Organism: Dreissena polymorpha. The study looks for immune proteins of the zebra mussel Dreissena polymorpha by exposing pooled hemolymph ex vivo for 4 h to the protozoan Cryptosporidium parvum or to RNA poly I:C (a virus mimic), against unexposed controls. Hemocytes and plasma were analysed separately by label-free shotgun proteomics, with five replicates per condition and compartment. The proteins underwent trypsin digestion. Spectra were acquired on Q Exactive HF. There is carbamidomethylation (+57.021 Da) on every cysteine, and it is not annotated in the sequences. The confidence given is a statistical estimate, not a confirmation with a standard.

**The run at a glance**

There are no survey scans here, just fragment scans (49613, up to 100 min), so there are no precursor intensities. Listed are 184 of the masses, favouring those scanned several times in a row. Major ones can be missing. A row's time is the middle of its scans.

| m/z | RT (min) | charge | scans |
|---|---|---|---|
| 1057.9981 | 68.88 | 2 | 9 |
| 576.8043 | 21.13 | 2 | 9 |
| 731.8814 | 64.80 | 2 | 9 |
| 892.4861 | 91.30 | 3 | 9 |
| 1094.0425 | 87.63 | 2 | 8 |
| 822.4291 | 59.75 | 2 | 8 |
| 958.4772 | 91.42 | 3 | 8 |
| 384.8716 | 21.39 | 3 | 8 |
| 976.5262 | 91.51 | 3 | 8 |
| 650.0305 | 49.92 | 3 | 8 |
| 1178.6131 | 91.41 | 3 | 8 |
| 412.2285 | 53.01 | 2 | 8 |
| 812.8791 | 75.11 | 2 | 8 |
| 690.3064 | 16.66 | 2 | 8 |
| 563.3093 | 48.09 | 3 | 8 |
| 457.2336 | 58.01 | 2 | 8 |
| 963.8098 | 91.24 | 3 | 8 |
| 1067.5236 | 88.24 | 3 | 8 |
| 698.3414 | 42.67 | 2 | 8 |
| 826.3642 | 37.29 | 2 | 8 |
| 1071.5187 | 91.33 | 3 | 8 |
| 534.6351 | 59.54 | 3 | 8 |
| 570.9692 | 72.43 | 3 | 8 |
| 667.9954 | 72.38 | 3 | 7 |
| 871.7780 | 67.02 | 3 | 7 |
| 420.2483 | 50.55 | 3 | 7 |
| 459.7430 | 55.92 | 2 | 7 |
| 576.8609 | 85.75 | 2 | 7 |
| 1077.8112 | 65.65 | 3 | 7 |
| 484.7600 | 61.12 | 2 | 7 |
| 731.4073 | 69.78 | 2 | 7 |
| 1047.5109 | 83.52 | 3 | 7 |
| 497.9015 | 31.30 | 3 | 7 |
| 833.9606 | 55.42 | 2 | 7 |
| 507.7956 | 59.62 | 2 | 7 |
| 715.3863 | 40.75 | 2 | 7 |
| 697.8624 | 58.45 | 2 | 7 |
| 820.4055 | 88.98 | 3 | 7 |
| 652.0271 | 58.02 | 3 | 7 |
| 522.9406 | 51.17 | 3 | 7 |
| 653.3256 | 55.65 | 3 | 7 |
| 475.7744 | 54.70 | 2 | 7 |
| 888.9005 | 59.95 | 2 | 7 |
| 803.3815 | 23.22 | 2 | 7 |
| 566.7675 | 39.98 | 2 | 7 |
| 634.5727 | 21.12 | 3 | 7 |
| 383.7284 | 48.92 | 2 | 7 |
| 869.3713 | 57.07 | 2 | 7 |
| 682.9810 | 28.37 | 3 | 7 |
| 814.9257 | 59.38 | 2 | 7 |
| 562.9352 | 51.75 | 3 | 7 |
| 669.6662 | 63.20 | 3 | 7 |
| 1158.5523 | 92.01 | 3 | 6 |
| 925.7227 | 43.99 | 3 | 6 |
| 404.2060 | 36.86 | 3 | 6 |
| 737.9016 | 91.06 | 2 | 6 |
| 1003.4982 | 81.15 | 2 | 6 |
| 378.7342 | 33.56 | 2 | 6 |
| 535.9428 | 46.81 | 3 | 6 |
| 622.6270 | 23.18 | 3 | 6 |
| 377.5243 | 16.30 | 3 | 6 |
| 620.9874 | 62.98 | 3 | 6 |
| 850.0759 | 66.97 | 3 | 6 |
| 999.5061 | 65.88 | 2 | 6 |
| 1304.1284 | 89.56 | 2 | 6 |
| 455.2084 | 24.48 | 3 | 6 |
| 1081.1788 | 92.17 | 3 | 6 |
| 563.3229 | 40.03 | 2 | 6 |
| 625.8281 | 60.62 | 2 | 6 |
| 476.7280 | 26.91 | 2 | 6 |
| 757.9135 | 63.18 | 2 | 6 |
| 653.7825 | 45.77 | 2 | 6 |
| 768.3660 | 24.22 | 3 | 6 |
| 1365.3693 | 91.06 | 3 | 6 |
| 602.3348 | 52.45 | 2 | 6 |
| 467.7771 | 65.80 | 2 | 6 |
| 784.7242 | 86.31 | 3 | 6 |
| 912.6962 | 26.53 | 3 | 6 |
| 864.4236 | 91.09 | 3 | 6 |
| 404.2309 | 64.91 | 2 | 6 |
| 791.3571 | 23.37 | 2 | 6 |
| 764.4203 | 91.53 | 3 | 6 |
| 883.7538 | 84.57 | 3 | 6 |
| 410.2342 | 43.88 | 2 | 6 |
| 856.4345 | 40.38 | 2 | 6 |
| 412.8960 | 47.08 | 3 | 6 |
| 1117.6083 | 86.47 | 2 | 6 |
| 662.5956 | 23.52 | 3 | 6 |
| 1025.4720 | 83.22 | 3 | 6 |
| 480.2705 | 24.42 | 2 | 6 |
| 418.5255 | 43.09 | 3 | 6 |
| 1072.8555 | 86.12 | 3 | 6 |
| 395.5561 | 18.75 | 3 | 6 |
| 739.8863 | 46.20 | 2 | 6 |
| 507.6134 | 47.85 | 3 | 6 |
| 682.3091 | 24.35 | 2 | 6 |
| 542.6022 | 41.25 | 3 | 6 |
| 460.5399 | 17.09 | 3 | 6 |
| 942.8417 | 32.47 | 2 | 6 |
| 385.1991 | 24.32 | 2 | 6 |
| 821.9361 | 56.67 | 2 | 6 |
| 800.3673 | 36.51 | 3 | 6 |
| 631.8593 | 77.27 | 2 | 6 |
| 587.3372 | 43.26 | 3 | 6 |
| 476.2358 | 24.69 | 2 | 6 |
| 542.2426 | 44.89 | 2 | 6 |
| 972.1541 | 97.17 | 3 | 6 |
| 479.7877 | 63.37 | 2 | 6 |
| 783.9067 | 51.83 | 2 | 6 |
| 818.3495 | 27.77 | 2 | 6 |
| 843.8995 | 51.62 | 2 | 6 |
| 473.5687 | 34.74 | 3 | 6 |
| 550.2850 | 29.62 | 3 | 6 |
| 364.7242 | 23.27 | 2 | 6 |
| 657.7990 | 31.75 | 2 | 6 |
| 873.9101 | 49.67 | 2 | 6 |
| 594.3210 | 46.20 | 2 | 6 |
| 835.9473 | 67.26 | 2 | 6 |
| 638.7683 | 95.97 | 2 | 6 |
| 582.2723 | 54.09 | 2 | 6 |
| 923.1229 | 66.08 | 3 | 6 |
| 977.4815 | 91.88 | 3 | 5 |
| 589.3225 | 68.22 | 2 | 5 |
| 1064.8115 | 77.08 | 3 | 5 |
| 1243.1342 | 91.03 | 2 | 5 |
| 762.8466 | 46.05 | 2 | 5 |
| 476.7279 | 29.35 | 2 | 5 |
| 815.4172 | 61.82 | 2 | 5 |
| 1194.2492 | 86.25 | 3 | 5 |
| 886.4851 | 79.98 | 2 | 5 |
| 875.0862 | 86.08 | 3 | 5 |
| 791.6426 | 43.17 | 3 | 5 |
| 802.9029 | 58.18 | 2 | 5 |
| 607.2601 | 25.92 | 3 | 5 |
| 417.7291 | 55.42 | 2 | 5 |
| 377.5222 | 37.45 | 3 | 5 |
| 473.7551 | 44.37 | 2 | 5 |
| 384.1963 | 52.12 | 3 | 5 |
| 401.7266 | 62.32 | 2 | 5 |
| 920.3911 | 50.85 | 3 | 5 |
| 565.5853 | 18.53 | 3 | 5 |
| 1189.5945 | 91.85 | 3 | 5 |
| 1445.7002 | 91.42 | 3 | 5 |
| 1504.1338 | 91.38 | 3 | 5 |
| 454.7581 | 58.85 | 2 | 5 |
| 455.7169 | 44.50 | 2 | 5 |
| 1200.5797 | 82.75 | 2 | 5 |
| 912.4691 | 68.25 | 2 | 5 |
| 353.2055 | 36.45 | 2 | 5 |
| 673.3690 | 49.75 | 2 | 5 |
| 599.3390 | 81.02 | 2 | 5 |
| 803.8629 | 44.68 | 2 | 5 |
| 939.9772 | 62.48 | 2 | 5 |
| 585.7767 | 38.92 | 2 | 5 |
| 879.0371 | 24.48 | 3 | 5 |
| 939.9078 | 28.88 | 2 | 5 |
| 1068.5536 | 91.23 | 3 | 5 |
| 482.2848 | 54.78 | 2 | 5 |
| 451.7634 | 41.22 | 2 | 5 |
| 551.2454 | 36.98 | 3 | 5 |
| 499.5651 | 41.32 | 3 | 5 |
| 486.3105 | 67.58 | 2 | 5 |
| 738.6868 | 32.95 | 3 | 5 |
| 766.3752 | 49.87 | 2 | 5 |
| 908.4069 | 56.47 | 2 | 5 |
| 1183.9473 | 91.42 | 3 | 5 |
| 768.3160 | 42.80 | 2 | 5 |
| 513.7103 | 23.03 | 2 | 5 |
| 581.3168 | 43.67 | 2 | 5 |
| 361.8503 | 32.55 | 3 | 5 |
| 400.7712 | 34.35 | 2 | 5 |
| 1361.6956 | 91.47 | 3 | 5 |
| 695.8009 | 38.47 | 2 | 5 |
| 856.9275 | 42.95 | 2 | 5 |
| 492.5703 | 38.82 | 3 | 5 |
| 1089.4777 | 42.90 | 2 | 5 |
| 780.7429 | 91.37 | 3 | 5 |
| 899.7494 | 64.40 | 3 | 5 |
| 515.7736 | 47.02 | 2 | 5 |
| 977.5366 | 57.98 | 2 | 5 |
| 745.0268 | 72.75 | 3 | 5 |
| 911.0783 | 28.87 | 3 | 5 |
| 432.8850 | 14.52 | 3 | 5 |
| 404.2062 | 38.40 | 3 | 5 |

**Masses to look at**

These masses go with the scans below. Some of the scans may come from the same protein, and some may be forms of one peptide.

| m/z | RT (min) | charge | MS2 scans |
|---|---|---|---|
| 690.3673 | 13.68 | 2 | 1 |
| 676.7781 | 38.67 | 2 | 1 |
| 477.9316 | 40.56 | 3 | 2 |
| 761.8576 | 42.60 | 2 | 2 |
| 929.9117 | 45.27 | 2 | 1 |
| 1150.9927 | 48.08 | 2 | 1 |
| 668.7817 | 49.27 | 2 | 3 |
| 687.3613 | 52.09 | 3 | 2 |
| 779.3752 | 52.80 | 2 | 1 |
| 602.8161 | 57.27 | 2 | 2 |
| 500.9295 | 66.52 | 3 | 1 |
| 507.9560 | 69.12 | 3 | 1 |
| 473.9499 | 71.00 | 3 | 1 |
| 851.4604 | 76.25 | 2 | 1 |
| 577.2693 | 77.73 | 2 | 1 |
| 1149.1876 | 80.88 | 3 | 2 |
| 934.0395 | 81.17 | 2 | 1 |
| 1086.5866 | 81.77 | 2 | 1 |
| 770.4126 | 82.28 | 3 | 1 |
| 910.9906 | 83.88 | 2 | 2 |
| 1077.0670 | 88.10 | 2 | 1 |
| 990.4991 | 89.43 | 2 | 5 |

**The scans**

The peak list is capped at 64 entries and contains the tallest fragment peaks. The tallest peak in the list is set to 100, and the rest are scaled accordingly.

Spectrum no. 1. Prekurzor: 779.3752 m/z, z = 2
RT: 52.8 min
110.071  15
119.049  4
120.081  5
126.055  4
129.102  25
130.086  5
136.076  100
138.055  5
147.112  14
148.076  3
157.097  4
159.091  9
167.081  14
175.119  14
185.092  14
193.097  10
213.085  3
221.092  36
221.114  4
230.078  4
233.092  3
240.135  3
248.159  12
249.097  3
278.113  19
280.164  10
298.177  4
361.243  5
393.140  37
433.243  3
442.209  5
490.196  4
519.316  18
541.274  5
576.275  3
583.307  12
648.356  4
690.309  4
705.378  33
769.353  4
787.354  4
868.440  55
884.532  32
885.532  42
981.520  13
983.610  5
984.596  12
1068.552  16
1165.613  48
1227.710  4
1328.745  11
Matched peaks: y1 +K 147.112 | y2 +T 248.159 | y3 +L 361.243 | y5 +GT 519.316 | y6 +E 648.356 | y7 +G 705.378 | y8 +Y 868.440 | y9 +I 981.520 | y10 +S 1068.552 | y11 +P 1165.613 | y11^2 583.307 | b2 +YG 221.092 | b3 +G 278.113 | b4 +D 393.140 | b5 +P 490.196 | b7 +SI 690.309 | y1-18 129.102 | y1-17 130.086 | a2 193.097 | internal-PS-28 157.097 | internal-PS-18 167.081 | internal-PS 185.092 | internal-DP 213.085 | internal-GGD 230.078 | internal-PSI-18 280.164 | internal-PSI 298.177 | imm(Y) 136.076
ID: YGGDPSIYGEGTLTK
P(correct): 0.99
Alternatives: nothing close
Protein: Uncharacterized protein (DPMN_044458, A0A9D4HWH5)

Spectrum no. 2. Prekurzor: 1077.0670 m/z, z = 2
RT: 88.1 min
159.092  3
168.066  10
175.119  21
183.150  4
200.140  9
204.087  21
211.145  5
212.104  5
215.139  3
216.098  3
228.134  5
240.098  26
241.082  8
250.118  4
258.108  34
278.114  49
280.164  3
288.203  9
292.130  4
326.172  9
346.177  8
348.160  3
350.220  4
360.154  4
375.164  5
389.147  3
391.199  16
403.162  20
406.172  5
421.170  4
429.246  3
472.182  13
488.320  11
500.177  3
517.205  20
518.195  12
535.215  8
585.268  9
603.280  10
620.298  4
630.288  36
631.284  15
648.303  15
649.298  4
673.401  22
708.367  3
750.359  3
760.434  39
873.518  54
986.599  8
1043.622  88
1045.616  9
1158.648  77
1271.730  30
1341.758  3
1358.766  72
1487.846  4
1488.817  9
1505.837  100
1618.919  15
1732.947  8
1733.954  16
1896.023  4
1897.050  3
Matched peaks: y1 +R 175.119 | y2 +I 288.203 | y4 +TV 488.320 | y6 +GQ 673.401 | y7 +S 760.434 | y8 +L 873.518 | y9 +I 986.599 | y10 +G 1043.622 | y11 +D 1158.648 | y12 +I 1271.730 | y13 +S 1358.766 | y14 +F 1505.837 | y15 +I 1618.919 | y16 +N 1732.947 | y17 +Y 1896.023 | b2 +EQ 258.108 | b3 +Y 421.170 | b4 +N 535.215 | b5 +I 648.303 | y14-17 1488.817 | b2-18 240.098 | b2-17 241.082 | b3-18 403.162 | b4-18 517.205 | b5-18 630.288 | internal-NI-28 200.140 | internal-NI 228.134 | internal-YN-28 250.118 | internal-YN 278.114 | internal-QY 292.130 | internal-YNI 391.199 | internal-QYN 406.172 | y16 isotope 1733.954
ID: EQYNIFSIDGILSGQTVIR
P(correct): 0.99
Alternatives: nothing close
Protein: Fibrinogen C-terminal domain-containing protein (DPMN_051349, A0A9D4CHP6)

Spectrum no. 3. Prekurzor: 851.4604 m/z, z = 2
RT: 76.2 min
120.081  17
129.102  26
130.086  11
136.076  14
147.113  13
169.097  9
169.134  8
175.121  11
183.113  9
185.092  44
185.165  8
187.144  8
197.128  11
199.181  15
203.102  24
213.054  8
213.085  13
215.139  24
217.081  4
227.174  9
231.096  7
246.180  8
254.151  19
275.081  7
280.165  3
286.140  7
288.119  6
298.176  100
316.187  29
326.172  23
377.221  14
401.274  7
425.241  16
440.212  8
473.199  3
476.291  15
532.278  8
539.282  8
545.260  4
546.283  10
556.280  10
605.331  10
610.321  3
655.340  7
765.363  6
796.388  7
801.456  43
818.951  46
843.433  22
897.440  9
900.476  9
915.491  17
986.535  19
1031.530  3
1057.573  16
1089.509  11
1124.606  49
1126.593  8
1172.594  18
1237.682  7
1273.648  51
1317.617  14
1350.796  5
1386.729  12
Matched peaks: none made
ID: unknown

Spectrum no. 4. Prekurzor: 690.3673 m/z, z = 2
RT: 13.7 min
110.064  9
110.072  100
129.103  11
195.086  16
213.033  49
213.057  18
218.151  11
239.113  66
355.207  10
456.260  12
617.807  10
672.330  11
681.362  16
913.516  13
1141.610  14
Matched peaks: y2 +AK 218.151 | y3 +H 355.207 | y4 +T 456.260 | y6 +SE 672.330 | y8 +KI 913.516 | y10 +LD 1141.610 | b2 +HT 239.113 | y1-18 129.103 | precursor-18^2 681.362 | imm(H) 110.072
ID: HTLDKISETHAK
P(correct): 0.99
Alternatives: nothing close
Protein: C1q domain-containing protein (DPMN_192666, A0A9D3Y545)

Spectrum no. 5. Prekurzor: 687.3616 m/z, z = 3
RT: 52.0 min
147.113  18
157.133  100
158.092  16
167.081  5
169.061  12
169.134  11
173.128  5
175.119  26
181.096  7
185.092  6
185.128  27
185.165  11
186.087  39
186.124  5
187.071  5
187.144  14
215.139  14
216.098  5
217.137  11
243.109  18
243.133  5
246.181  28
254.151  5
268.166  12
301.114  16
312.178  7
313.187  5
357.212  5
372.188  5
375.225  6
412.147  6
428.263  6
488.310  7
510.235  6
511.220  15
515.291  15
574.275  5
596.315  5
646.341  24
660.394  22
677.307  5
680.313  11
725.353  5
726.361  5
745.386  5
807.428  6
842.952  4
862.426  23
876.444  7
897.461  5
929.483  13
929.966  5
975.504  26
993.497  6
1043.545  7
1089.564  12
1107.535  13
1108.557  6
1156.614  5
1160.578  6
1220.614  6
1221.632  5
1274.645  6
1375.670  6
Matched peaks: y1 +K 147.113 | y2 +V 246.181 | y3 +E 375.225 | y4 +L 488.310 | y6 +TA 660.394 | y7 +M(+15.99) 807.428 | y9 +DA 993.497 | y10 +N 1107.535 | y11 +L 1220.614 | b2 +AI 185.128 | b3 +Q 313.187 | y3-18 357.212 | y11-64 1156.614 | y17-18^2 929.483 | y17-17^2 929.966 | a2 157.133 | internal-GEN 301.114
ID: AIQGENVKLNDAM(+15.99)TALEVK
P(correct): 0.99
Alternatives: nothing close
Protein: C1q domain-containing protein (DPMN_192666, A0A9D3Y545)

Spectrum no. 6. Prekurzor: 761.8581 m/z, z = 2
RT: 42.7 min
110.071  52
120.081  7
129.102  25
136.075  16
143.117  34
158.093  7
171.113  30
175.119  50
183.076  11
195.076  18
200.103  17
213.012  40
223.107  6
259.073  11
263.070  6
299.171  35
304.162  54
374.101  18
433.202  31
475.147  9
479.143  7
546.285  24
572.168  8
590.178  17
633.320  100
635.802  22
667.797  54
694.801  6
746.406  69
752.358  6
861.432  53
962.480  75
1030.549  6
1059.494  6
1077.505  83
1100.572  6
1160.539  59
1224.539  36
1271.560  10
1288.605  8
Matched peaks: y1 +R 175.119 | y2 +E 304.162 | y3 +E 433.202 | y4 +I 546.285 | y5 +S 633.320 | y6 +L 746.406 | y7 +D 861.432 | y8 +T 962.480 | y9 +D 1077.505 | y10 +M(+15.99) 1224.539 | b2 +VA 171.113 | b3 +Q 299.171 | y1-17 158.093 | y9-18 1059.494 | y10-64 1160.539 | y11-64 1288.605 | y11-18^2 667.797 | a2 143.117 | internal-AQ 200.103 | internal-M(+15.99)D 263.070 | internal-M(+15.99)DTD 479.143
ID: VAQM(+15.99)DTDLSIEER
P(correct): 0.99
Alternatives: nothing close
Protein: 14-3-3 protein epsilon (DPMN_015430, A0A9D4NB14)

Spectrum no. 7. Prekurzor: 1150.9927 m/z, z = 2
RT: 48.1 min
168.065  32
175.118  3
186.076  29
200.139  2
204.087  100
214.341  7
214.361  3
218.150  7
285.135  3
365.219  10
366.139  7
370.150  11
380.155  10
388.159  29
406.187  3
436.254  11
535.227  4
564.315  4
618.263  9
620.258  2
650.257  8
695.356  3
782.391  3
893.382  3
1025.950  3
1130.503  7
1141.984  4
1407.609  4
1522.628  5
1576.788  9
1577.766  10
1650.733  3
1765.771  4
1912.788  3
Matched peaks: y2 +AK 218.150 | y3 +F 365.219 | y4 +A 436.254 | y5 +Q 564.315 | b3 +SYH 388.159 | y2-18 200.139 | b3-18 370.150
ID: SYHYENYADVCVSM(+15.99)QAFAK at M+2
P(correct): 0.50
Alternatives: SYHYEN(+0.98)YADVCVSM(+15.99)QAFAK at M+1 (confidence 0.35); none of these (confidence 0.15)
Deamidation and a 13C precursor both add about 1 Da.
Protein: C1q domain-containing protein (DPMN_192666, A0A9D3Y545)

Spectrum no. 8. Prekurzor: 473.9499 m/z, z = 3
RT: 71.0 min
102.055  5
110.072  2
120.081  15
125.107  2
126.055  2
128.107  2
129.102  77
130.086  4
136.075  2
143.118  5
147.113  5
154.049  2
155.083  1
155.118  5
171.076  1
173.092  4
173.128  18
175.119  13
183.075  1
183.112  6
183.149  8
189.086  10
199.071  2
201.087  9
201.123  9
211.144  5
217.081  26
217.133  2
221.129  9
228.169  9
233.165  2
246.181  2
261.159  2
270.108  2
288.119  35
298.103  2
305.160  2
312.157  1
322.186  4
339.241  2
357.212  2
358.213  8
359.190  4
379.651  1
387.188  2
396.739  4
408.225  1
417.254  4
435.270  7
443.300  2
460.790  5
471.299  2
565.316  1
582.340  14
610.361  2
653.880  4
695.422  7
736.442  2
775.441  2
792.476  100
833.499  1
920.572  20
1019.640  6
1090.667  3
Matched peaks: y1 +R 175.119 | y2 +F 322.186 | y3 +L 435.270 | y4 +F 582.340 | y5 +I 695.422 | y6 +P 792.476 | y6^2 396.739 | y7 +K 920.572 | y7^2 460.790 | y8 +V 1019.640 | y9 +A 1090.667 | y10^2 +E 610.361 | y11^2 +S 653.880 | b2 +LS 201.123 | y2-17 305.160 | y4-17 565.316 | y6-17 775.441 | b2-18 183.112 | b3-18 312.157 | a2 173.128 | internal-EA-28 173.092 | internal-EA-18 183.075 | internal-PI-28 183.149 | internal-SE-28 189.086 | internal-SE-18 199.071 | internal-EA 201.087 | internal-PI 211.144 | internal-SE 217.081 | internal-VK 228.169 | internal-IF-28 233.165 | internal-IF 261.159 | internal-SEA-18 270.108 | internal-SEA 288.119 | internal-KPI 339.241 | internal-PIF 358.213 | internal-SEAV 387.188 | internal-FLF 408.225 | internal-PIFL 471.299 | imm(E) 102.055 | imm(F) 120.081
ID: LSEAVKPIFLFR
P(correct): 0.99
Alternatives: nothing close
Protein: Cyclic nucleotide-binding domain-containing protein (DPMN_118652, A0A9D4GKH2)

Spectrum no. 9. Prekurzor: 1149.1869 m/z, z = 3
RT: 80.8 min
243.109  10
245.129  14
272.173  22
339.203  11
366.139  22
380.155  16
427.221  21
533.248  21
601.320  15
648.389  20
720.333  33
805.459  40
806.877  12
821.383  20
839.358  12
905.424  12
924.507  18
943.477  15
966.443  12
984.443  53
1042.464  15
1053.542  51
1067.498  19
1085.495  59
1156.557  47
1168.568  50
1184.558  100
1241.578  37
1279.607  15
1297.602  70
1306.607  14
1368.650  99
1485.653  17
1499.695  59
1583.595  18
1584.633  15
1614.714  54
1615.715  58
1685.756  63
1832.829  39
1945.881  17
Matched peaks: y5 648.389 | y7 +FE 924.507 | y8 +E 1053.542 | y9 +D 1168.568 | y10 +E 1297.602 | y11 +A 1368.650 | y12 +M 1499.695 | y13 +D 1614.714 | y14 +A 1685.756 | y15 +F 1832.829 | b6 720.333 | b7 +T 821.383 | b8 +Y 984.443 | b9 +T 1085.495 | b10 +V 1184.558 | b11 +G 1241.578 | b14^2 +ENQ 806.877 | b17 +FAD 1945.881 | y10-18 1279.607 | b8-18 966.443 | b9-18 1067.498 | internal-NQ 243.109 | y13 isotope 1615.715
ID: YDRGEVTYTVGENQFADMAEDEFEKTMLR at M+1
P(correct): 0.95
Alternatives: nothing close
Protein: Uncharacterized protein (DPMN_152285, A0A9D4FGY2)

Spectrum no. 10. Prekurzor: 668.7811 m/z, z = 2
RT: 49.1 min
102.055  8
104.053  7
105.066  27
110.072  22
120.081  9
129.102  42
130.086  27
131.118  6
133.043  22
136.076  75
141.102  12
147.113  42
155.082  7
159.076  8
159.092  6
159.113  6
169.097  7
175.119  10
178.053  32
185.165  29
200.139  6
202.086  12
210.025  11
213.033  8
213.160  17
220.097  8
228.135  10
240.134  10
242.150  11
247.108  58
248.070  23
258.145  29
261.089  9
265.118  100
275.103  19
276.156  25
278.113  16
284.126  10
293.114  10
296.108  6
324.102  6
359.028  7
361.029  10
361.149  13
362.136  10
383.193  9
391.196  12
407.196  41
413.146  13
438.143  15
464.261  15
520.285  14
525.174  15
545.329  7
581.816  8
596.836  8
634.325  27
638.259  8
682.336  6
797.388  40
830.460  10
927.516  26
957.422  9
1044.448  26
Matched peaks: y1 +K 147.113 | y2 +E 276.156 | y3 +M 407.196 | y4 +L 520.285 | y5 +N 634.325 | y6 +Y 797.388 | y7 +C 957.422 | y8 +S 1044.448 | b2 +EY 293.114 | y1-18 129.102 | y1-17 130.086 | y2-18 258.145 | b2-18 275.103 | b3-18 362.136 | a1 102.055 | a2 265.118 | internal-NL-28 200.139 | internal-NL 228.135 | internal-SC 248.070 | internal-ME 261.089 | internal-YN 278.113 | internal-CY-28 296.108 | internal-CY 324.102 | internal-YNL 391.196 | internal-CYN 438.143 | internal-SCYN 525.174 | imm(M) 104.053 | imm(C(cam)) 133.043 | imm(Y) 136.076
ID: EYSCYNLMEK
P(correct): 0.99
Alternatives: nothing close
Protein: Fibrinogen C-terminal domain-containing protein (DPMN_051349, A0A9D4CHP6)

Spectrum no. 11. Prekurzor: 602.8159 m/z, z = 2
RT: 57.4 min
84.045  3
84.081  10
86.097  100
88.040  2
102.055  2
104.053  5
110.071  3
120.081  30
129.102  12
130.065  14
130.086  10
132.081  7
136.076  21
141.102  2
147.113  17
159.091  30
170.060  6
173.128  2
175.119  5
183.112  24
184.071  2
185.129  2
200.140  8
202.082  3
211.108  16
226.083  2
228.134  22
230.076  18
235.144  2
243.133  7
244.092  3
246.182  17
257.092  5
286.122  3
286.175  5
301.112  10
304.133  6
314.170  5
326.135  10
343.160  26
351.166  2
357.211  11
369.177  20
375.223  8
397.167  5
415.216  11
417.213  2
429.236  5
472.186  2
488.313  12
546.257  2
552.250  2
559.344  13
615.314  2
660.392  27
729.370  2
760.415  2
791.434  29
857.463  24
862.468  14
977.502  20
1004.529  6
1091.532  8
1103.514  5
Relative to scan 5, this peptide measures about 855.45 Da lighter. Shared peaks include that scan's y1, y2, y3, y4 and y6.
Matched peaks: y1 +K 147.113 | y2 +V 246.182 | y3 +E 375.223 | y4 +L 488.313 | y5 +A 559.344 | y6 +T 660.392 | y7 +M 791.434 | y8 +A 862.468 | y9 +D 977.502 | y10 +N 1091.532 | b2 +LN 228.134 | b3 +D 343.160 | y1-18 129.102 | y1-17 130.086 | y3-18 357.211 | b2-17 211.108 | b3-17 326.135 | b4-17 397.167 | a2 200.140 | internal-AL 185.129 | internal-ND-28 202.082 | internal-ND 230.076 | internal-LE 243.133 | internal-AMT-18 286.122 | internal-TAL 286.175 | internal-NDA 301.112 | internal-AMT 304.133 | internal-ALE 314.170 | internal-TALE 415.216 | internal-MTAL 417.213 | imm(E-18) 84.045 | imm(K-17) 84.081 | imm(L/I) 86.097 | imm(D) 88.040 | imm(E) 102.055 | imm(M) 104.053
ID: LNDAMTALEVK
P(correct): 0.99
Alternatives: nothing close
Protein: C1q domain-containing protein (DPMN_192666, A0A9D3Y545)

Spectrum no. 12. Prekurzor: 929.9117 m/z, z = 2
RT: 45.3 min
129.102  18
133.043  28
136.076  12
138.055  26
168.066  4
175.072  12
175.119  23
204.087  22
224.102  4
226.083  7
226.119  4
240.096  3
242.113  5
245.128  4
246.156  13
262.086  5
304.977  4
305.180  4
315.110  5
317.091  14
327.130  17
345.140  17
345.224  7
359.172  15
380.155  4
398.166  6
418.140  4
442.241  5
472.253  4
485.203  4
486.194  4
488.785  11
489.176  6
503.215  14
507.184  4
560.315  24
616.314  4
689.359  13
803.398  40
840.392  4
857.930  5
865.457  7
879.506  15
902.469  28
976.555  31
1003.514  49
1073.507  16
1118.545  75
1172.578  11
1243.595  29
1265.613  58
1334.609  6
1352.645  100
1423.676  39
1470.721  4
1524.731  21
Matched peaks: y1 +R 175.119 | y2 +A 246.156 | y3 +V 345.224 | y5 +SQ 560.315 | y6 +E 689.359 | y7 +N 803.398 | y8 +V 902.469 | y9 +T 1003.514 | y10 +D 1118.545 | y11 +F 1265.613 | y12 +S 1352.645 | y13 +A 1423.676 | y14 +T 1524.731 | b2 +SS 175.072 | b5 +CTA 507.184 | b3-18 317.091 | b4-18 418.140 | b5-18 489.176 | internal-CT 262.086 | internal-ESQ-18 327.130 | internal-ESQ 345.140 | imm(C(cam)) 133.043
ID: SSCTASFDTVNESQVAR
P(correct): 0.99
Alternatives: nothing close
Protein: Uncharacterized protein (DPMN_054019, A0A9D4CN70)

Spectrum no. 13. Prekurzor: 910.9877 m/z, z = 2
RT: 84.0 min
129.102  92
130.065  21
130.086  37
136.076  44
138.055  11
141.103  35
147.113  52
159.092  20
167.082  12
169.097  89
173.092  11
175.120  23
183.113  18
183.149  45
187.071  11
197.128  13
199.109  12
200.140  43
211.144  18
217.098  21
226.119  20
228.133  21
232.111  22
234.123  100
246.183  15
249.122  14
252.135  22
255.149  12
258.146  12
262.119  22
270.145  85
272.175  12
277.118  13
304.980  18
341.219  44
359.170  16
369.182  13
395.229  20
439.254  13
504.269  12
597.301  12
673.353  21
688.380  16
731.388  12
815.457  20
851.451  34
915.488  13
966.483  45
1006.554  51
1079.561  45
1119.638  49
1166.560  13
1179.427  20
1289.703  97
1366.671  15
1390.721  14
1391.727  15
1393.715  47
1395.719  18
Matched peaks: y1 +K 147.113 | y4 +EVE 504.269 | y6 +AI 688.380 | y7 +Y 851.451 | y8 +D 966.483 | y9 +L 1079.561 | y11 +PI 1289.703 | y12 +T 1390.721 | y13^2 +A 731.388 | b2 +NF 262.119 | b3 +P 359.170 | y1-18 129.102 | y1-17 130.086 | y2-18 258.146 | a2 234.123 | internal-PAT-18 252.135 | internal-PAT 270.145 | internal-PILD 439.254 | internal-PILDYA 673.353 | imm(Y) 136.076 | y12 isotope 1391.727
ID: NFPATPILDYAIEVEK at M+1
P(correct): 0.90
Alternatives: nothing close
Protein: Uncharacterized protein (DPMN_191340, A0A9D3Y0W9)

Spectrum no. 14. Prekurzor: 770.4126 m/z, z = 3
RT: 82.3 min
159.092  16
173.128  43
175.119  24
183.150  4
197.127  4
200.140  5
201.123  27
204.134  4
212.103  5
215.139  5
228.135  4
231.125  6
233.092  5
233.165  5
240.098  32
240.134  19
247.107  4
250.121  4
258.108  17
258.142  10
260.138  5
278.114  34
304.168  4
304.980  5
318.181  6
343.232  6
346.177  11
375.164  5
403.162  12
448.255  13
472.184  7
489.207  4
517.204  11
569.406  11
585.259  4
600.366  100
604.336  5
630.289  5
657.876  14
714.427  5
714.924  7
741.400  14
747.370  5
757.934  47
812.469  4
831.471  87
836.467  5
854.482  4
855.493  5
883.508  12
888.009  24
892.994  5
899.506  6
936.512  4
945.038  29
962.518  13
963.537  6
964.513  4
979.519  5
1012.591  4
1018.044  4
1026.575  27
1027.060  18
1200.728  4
Matched peaks: y1 +R 175.119 | y11^2 600.366 | y12^2 +D 657.876 | y13^2 +I 714.427 | y14^2 +S 757.934 | y15^2 +F 831.471 | y16^2 +I 888.009 | y17^2 +N 945.038 | y18^2 +Y 1026.575 | b2 +EQ 258.108 | y7-17 812.469 | y8-17 899.506 | y9-17 1012.591 | y17-17^2 936.512 | y18-17^2 1018.044 | b2-18 240.098 | b3-18 403.162 | b4-18 517.204 | b5-18 630.289 | internal-SI-28 173.128 | internal-NI-28 200.140 | internal-SI 201.123 | internal-NI 228.135 | internal-YN-28 250.121 | internal-YN 278.114 | y13^2 isotope 714.924
ID: EQYNIFSIDGILSGQTVIRR
P(correct): 0.90
Alternatives: nothing close
Protein: Fibrinogen C-terminal domain-containing protein (DPMN_051349, A0A9D4CHP6)

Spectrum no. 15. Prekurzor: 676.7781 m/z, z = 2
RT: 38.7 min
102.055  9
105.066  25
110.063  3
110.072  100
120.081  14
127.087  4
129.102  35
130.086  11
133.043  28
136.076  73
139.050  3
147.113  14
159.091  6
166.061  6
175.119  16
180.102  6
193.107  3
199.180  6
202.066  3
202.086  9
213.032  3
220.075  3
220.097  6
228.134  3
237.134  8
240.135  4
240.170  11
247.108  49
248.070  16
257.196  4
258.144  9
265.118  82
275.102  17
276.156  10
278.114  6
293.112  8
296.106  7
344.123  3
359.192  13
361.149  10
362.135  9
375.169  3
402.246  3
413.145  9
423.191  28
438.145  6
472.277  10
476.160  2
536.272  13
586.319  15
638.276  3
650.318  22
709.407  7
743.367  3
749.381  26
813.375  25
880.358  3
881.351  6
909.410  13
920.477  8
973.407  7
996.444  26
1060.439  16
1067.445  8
Relative to scan 10, the neutral mass is about 15.99 Da heavier. The peaks in common include scan 10's b2, y1 and y2. Moved by the same mass: scan 10's y3 to 423.191, y4 to 536.272, y5 to 650.318, y6 to 813.375, y7 to 973.407.
Matched peaks: y1 +K 147.113 | y2 +E 276.156 | y3 +M(+15.99) 423.191 | y4 +L 536.272 | y5 +N 650.318 | y6 +Y 813.375 | y7 +C 973.407 | y8 +S 1060.439 | b2 +EY 293.112 | y1-18 129.102 | y1-17 130.086 | y2-18 258.144 | y3-64 359.192 | y4-64 472.277 | y5-64 586.319 | y6-64 749.381 | y7-64 909.410 | y8-64 996.444 | b2-18 275.102 | b3-18 362.135 | a1 102.055 | a2 265.118 | internal-NLM(+15.99) 375.169 | internal-CYN 438.145 | imm(C(cam)) 133.043 | imm(Y) 136.076
ID: EYSCYNLM(+15.99)EK
P(correct): 0.99
Alternatives: nothing close
Protein: Fibrinogen C-terminal domain-containing protein (DPMN_051349, A0A9D4CHP6)

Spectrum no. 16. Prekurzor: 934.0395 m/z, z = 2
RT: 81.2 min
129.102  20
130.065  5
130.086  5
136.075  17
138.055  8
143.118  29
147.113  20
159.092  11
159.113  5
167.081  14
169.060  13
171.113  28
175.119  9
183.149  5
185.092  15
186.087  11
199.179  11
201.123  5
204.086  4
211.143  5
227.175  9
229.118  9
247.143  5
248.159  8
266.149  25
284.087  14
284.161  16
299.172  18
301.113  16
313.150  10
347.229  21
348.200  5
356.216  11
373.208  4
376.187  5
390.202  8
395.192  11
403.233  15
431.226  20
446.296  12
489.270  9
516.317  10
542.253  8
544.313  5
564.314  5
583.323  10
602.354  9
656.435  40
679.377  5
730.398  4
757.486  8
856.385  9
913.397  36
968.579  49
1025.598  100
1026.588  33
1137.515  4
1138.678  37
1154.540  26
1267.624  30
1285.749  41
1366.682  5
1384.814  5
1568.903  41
Matched peaks: y1 +K 147.113 | y3 +SI 347.229 | y4 +V 446.296 | y6 +PL 656.435 | y7 +T 757.486 | y9 +PN 968.579 | y10 +G 1025.598 | y11 +L 1138.678 | y12 +F 1285.749 | y13 +V 1384.814 | y15 +PS 1568.903 | b2 +GL 171.113 | b3 +Q 299.172 | y1-18 129.102 | y1-17 130.086 | b6-18 564.314 | a2 143.118 | internal-PS-18 167.081 | internal-PL-28 183.149 | internal-PS 185.092 | internal-SI 201.123 | internal-PL 211.143 | internal-VF 247.143 | internal-PSV-18 266.149 | internal-PSV 284.161 | internal-QPS 313.150 | internal-PSVF 431.226 | internal-PSVFL 544.313
ID: GLQPSVFLGPNTPLVSIK
P(correct): 0.99
Alternatives: nothing close
Protein: Uncharacterized protein (DPMN_044458, A0A9D4HWH5)
Likely interfering peptide: IIEFVLQIGSTESNYR (2+, m/z 934.99): y1 175.119 | b2 227.175 | b3 356.216 | b5 602.354 | y8 913.397 | y10 1154.540 | y11 1267.624

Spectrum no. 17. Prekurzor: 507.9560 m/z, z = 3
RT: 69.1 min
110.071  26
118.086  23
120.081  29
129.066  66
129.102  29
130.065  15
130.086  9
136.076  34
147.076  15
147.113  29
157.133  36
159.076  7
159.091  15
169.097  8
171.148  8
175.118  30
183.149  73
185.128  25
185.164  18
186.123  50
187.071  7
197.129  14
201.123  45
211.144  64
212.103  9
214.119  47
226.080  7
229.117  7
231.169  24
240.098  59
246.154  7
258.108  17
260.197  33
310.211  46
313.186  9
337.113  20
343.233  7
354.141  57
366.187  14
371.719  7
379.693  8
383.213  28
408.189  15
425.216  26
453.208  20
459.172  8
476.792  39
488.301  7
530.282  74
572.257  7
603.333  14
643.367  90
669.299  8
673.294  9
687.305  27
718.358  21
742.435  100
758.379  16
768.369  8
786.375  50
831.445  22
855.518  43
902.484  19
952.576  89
Matched peaks: y1 +R 175.118 | y2 +A 246.154 | y3 +H 383.213 | y4 +F 530.282 | y5 +I 643.367 | y6 +V 742.435 | y6^2 371.719 | y7 +L 855.518 | y8 +P 952.576 | y8^2 476.792 | b2 +EQ 258.108 | y3-17 366.187 | b2-18 240.098 | b3-18 354.141 | b4-18 453.208 | internal-PL-28 183.149 | internal-NV-28 186.123 | internal-VP 197.129 | internal-PL 211.144 | internal-NV 214.119 | internal-VPL 310.211 | internal-NVV 313.186 | imm(H) 110.071 | imm(F) 120.081
ID: EQNVVPLVIFHAR
P(correct): 0.99
Alternatives: nothing close
Protein: C1q domain-containing protein (DPMN_192666, A0A9D3Y545)

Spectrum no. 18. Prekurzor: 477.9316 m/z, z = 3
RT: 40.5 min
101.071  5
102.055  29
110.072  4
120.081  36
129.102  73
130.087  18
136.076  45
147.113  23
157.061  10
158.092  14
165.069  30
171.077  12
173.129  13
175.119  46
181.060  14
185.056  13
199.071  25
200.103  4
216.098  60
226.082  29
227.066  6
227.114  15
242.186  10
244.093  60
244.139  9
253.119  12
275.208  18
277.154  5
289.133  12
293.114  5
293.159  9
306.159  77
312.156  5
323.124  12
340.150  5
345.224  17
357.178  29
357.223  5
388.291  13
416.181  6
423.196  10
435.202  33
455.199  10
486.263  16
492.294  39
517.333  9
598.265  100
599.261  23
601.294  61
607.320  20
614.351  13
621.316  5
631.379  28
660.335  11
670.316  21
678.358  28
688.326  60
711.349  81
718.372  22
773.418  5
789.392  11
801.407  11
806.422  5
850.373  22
Matched peaks: none made
ID: no confident match

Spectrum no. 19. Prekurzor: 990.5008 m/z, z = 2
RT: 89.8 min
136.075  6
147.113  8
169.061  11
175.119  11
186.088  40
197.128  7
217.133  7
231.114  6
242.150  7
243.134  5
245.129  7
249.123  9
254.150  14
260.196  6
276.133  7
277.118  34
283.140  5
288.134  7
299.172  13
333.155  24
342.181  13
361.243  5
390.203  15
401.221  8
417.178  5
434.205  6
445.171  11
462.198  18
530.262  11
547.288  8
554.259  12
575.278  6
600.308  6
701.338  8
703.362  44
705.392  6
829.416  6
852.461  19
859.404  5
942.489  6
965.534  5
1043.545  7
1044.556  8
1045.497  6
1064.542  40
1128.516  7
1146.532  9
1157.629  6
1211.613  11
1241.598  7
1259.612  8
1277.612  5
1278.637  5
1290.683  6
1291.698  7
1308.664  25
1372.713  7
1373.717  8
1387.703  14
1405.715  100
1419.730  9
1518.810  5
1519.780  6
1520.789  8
Matched peaks: y1 +K 147.113 | y2 +I 260.196 | y3 +T 361.243 | y6 +GTW 705.392 | y7 +F 852.461 | y9 +PD 1064.542 | y10 +F 1211.613 | y11 +P 1308.664 | y12 +P 1405.715 | y12^2 703.362 | y13 +I 1518.810 | b2 +GQ 186.088 | b3 +F 333.155 | b4 +E 462.198 | b5 +I 575.278 | y12-18 1387.703 | b2-17 169.061 | b4-17 445.171 | a4 434.205 | a5 547.288 | internal-PF-28 217.133 | internal-EI 243.134 | internal-PF 245.129 | internal-FE-28 249.123 | internal-QF 276.133 | internal-FE 277.118 | internal-TW 288.134 | internal-PPF 342.181 | internal-FEI 390.203 | internal-WTI 401.221 | internal-PDFG 417.178 | internal-PPFPD 554.259
ID: GQFEIPPFPDFGTWTIK
P(correct): 0.50
Alternatives: GQFELPPFPDFGTWTIK (confidence 0.50)
I/L variants: identical fragment masses.
Protein: Macroglobulin domain-containing protein (DPMN_187125, A0A9D4DNF5)

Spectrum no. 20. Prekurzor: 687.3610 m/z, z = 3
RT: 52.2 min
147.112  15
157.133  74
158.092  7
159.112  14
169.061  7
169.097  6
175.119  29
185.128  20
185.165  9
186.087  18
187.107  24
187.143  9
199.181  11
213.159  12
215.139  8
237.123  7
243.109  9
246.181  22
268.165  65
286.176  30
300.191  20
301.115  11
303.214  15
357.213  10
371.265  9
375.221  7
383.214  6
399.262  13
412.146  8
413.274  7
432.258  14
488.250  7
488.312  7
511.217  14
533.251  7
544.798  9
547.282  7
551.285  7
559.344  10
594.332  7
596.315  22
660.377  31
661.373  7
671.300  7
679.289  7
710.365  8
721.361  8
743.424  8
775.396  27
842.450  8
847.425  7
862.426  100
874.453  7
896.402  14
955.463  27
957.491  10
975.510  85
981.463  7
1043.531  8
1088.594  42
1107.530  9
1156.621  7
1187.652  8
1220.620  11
Same precursor as scan 5 and at about the same time. Recurring here: scan 5's b2, y1, y2, y3, y4, y10 and y11.
Matched peaks: y1 +K 147.112 | y2 +V 246.181 | y3 +E 375.221 | y4 +L 488.312 | y5 +A 559.344 | y10 1107.530 | y11 +L 1220.620 | y16^2 874.453 | b2 +AI 185.128 | b18^2 957.491 | y3-18 357.213 | y7-64 743.424 | y9-18^2 488.250 | y10-64 1043.531 | y11-64 1156.621 | y16-64^2 842.450 | a2 157.133
ID: AIQGENVKLNDAM(+15.99)TALEVK
P(correct): 0.99
Alternatives: nothing close
Protein: C1q domain-containing protein (DPMN_192666, A0A9D3Y545)

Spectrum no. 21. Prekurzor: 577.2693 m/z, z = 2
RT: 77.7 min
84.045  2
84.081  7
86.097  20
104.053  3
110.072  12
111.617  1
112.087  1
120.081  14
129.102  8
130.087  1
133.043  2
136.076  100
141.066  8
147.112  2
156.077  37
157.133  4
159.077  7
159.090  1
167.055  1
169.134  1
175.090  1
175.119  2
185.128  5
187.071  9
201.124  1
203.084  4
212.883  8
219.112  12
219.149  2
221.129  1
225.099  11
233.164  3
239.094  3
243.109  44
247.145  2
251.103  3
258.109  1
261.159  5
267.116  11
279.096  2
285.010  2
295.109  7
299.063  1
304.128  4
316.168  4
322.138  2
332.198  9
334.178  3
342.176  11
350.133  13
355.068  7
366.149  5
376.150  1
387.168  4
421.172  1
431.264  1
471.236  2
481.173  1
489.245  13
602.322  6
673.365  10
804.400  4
Matched peaks: y1 +H 156.077 | y2 +S 243.109 | y3 +V 342.176 | y4 +F 489.245 | y5 +I 602.322 | y6 +A 673.365 | y7 +M 804.400 | b2 +AD 187.071 | b3 +Y 350.133 | b4 +M 481.173 | y2-18 225.099 | y4-18 471.236 | a2 159.077 | a3 322.138 | internal-AI-28 157.133 | internal-MA-28 175.090 | internal-AI 185.128 | internal-MA 203.084 | internal-FV-28 219.149 | internal-IF-28 233.164 | internal-FV 247.145 | internal-DY-28 251.103 | internal-IF 261.159 | internal-YM-28 267.116 | internal-DY 279.096 | internal-YM 295.109 | internal-MAI 316.168 | internal-AIF 332.198 | internal-FVS 334.178 | internal-YMA 366.149 | internal-AIFV 431.264 | imm(L/I) 86.097 | imm(M) 104.053 | imm(H) 110.072 | imm(F) 120.081 | imm(Y) 136.076
ID: ADYMAIFVSH
P(correct): 0.99
Alternatives: nothing close
Protein: Uncharacterized protein (DPMN_165341, A0A9D4IT59)

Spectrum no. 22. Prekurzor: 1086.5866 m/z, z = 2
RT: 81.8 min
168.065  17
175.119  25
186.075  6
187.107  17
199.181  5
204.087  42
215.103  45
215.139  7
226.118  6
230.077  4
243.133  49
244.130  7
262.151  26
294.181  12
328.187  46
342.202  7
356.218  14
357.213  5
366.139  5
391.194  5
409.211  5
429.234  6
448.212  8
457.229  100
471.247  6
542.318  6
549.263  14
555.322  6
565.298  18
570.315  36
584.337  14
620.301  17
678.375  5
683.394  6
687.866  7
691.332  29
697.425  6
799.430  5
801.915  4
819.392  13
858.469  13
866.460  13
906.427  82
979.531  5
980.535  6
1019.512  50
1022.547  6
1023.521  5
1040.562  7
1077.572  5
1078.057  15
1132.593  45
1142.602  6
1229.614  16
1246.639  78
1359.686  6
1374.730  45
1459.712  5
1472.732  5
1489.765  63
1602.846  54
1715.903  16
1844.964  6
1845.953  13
Matched peaks: y1 +R 175.119 | y2 +S 262.151 | y3 +E 391.194 | y4 +G 448.212 | y5 +T 549.263 | y6 +A 620.301 | y7 +A 691.332 | y8 +Q 819.392 | y9 +S 906.427 | y10 +I 1019.512 | y11 +L 1132.593 | y12 +N 1246.639 | y13 +K 1374.730 | y13^2 687.866 | y14 +D 1489.765 | y15 +L 1602.846 | y15^2 801.915 | y16^2 +I 858.469 | y17 +E 1844.964 | y18^2 +L 979.531 | b2 +DV 215.103 | b3 +L 328.187 | b4 +E 457.229 | b5 +I 570.315 | b6 +L 683.394 | b9 +DKN 1040.562 | y12-17 1229.614 | y14-17 1472.732 | b9-18 1022.547 | a2 187.107 | a4 429.234 | a5 542.318 | precursor-18^2 1077.572 | precursor-17^2 1078.057 | internal-LE-28 215.139 | internal-LE 243.133 | internal-DK 244.130 | internal-VLE 342.202 | internal-LEI 356.218 | internal-LDK 357.213 | internal-EILD 471.247
ID: DVLEILDKNLISQAATGESR
P(correct): 0.90
Alternatives: nothing close
Protein: 14-3-3 protein epsilon (DPMN_015430, A0A9D4NB14)

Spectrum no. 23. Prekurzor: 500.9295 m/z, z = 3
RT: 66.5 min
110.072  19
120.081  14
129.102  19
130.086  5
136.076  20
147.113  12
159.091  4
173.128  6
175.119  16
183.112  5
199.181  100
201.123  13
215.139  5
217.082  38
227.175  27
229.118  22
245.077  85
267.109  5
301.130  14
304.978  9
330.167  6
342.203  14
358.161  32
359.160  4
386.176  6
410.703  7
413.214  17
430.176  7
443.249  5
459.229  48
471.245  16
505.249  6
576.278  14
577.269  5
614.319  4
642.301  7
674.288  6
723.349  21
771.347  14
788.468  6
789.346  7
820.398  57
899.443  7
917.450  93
Matched peaks: y1 +K 147.113 | y3 +HE 413.214 | y4 +Y 576.278 | y5 +F 723.349 | y6 +P 820.398 | y6^2 410.703 | y7 +P 917.450 | y7^2 459.229 | b2 +LL 227.175 | b3 +D 342.203 | b4 +E 471.245 | y1-18 129.102 | y1-17 130.086 | y7-18 899.443 | a2 199.181 | a4 443.249 | internal-LD-28 201.123 | internal-DE-28 217.082 | internal-LD 229.118 | internal-DE 245.077 | internal-HE 267.109 | internal-YH 301.130 | internal-LDE 358.161 | internal-PPFYH 642.301 | internal-PPFYHE 771.347 | imm(H) 110.072 | imm(F) 120.081 | imm(Y) 136.076
ID: LLDEIPPFYHEK
P(correct): 0.99
Alternatives: nothing close
Protein: Fibrinogen C-terminal domain-containing protein (DPMN_051349, A0A9D4CHP6)

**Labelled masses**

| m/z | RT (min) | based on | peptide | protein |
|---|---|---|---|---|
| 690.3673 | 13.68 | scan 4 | HTLDKISETHAK | C1q domain-containing protein (A0A9D3Y545) |
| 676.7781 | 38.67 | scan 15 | EYSCYNLM(+15.99)EK | Fibrinogen C-terminal domain-containing protein (A0A9D4CHP6) |
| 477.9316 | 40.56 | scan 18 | unknown | - |
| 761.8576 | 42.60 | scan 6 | VAQM(+15.99)DTDLSIEER | 14-3-3 protein epsilon (A0A9D4NB14) |
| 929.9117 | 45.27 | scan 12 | SSCTASFDTVNESQVAR | Uncharacterized protein (A0A9D4CN70) |
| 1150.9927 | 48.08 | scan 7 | SYHYENYADVCVSM(+15.99)QAFAK at M+2 (uncertain) | C1q domain-containing protein (A0A9D3Y545) |
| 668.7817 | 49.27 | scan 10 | EYSCYNLMEK | Fibrinogen C-terminal domain-containing protein (A0A9D4CHP6) |
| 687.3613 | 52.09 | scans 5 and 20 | AIQGENVKLNDAM(+15.99)TALEVK | C1q domain-containing protein (A0A9D3Y545) |
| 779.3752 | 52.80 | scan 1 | YGGDPSIYGEGTLTK | Uncharacterized protein (A0A9D4HWH5) |
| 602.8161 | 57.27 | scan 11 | LNDAMTALEVK | C1q domain-containing protein (A0A9D3Y545) |
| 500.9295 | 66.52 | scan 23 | LLDEIPPFYHEK | Fibrinogen C-terminal domain-containing protein (A0A9D4CHP6) |
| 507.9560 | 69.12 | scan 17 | EQNVVPLVIFHAR | C1q domain-containing protein (A0A9D3Y545) |
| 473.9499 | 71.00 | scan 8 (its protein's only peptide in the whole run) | LSEAVKPIFLFR | Cyclic nucleotide-binding domain-containing protein (A0A9D4GKH2) (rests on one peptide) |
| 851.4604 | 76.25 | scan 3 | unknown | - |
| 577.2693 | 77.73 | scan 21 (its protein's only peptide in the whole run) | ADYMAIFVSH | Uncharacterized protein (A0A9D4IT59) (rests on one peptide) |
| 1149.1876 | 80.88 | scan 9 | YDRGEVTYTVGENQFADMAEDEFEKTMLR at M+1 | Uncharacterized protein (A0A9D4FGY2) |
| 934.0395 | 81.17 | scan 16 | GLQPSVFLGPNTPLVSIK | Uncharacterized protein (A0A9D4HWH5) |
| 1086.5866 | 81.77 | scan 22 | DVLEILDKNLISQAATGESR | 14-3-3 protein epsilon (A0A9D4NB14) |
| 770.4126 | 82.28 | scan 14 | EQYNIFSIDGILSGQTVIRR | Fibrinogen C-terminal domain-containing protein (A0A9D4CHP6) |
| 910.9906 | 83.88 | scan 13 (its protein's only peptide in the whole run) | NFPATPILDYAIEVEK at M+1 | Uncharacterized protein (A0A9D3Y0W9) (rests on one peptide) |
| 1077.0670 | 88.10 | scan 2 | EQYNIFSIDGILSGQTVIR | Fibrinogen C-terminal domain-containing protein (A0A9D4CHP6) |
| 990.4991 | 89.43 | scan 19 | GQFEIPPFPDFGTWTIK (I or L uncertain) | Macroglobulin domain-containing protein (A0A9D4DNF5) |

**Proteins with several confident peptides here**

- Scans 1 and 16: 2 peptides of Uncharacterized protein (DPMN_044458, A0A9D4HWH5). These scans cover residues 275-289 and 753-770 of its 793 residues.
- Scans 2, 10, 14, 15 and 23: 4 peptides of Fibrinogen C-terminal domain-containing protein (DPMN_051349, A0A9D4CHP6). These scans cover residues 31-40, 68-79 and 191-210 of its 275 residues.
- Scans 4, 5, 7, 11, 17 and 20: 5 peptides of C1q domain-containing protein (DPMN_192666, A0A9D3Y545). These scans cover residues 46-57, 64-82, 128-140 and 212-230 of its 264 residues.
- Scans 6 and 22: 2 peptides of 14-3-3 protein epsilon (DPMN_015430, A0A9D4NB14). These scans cover residues 30-42 and 99-118 of its 233 residues.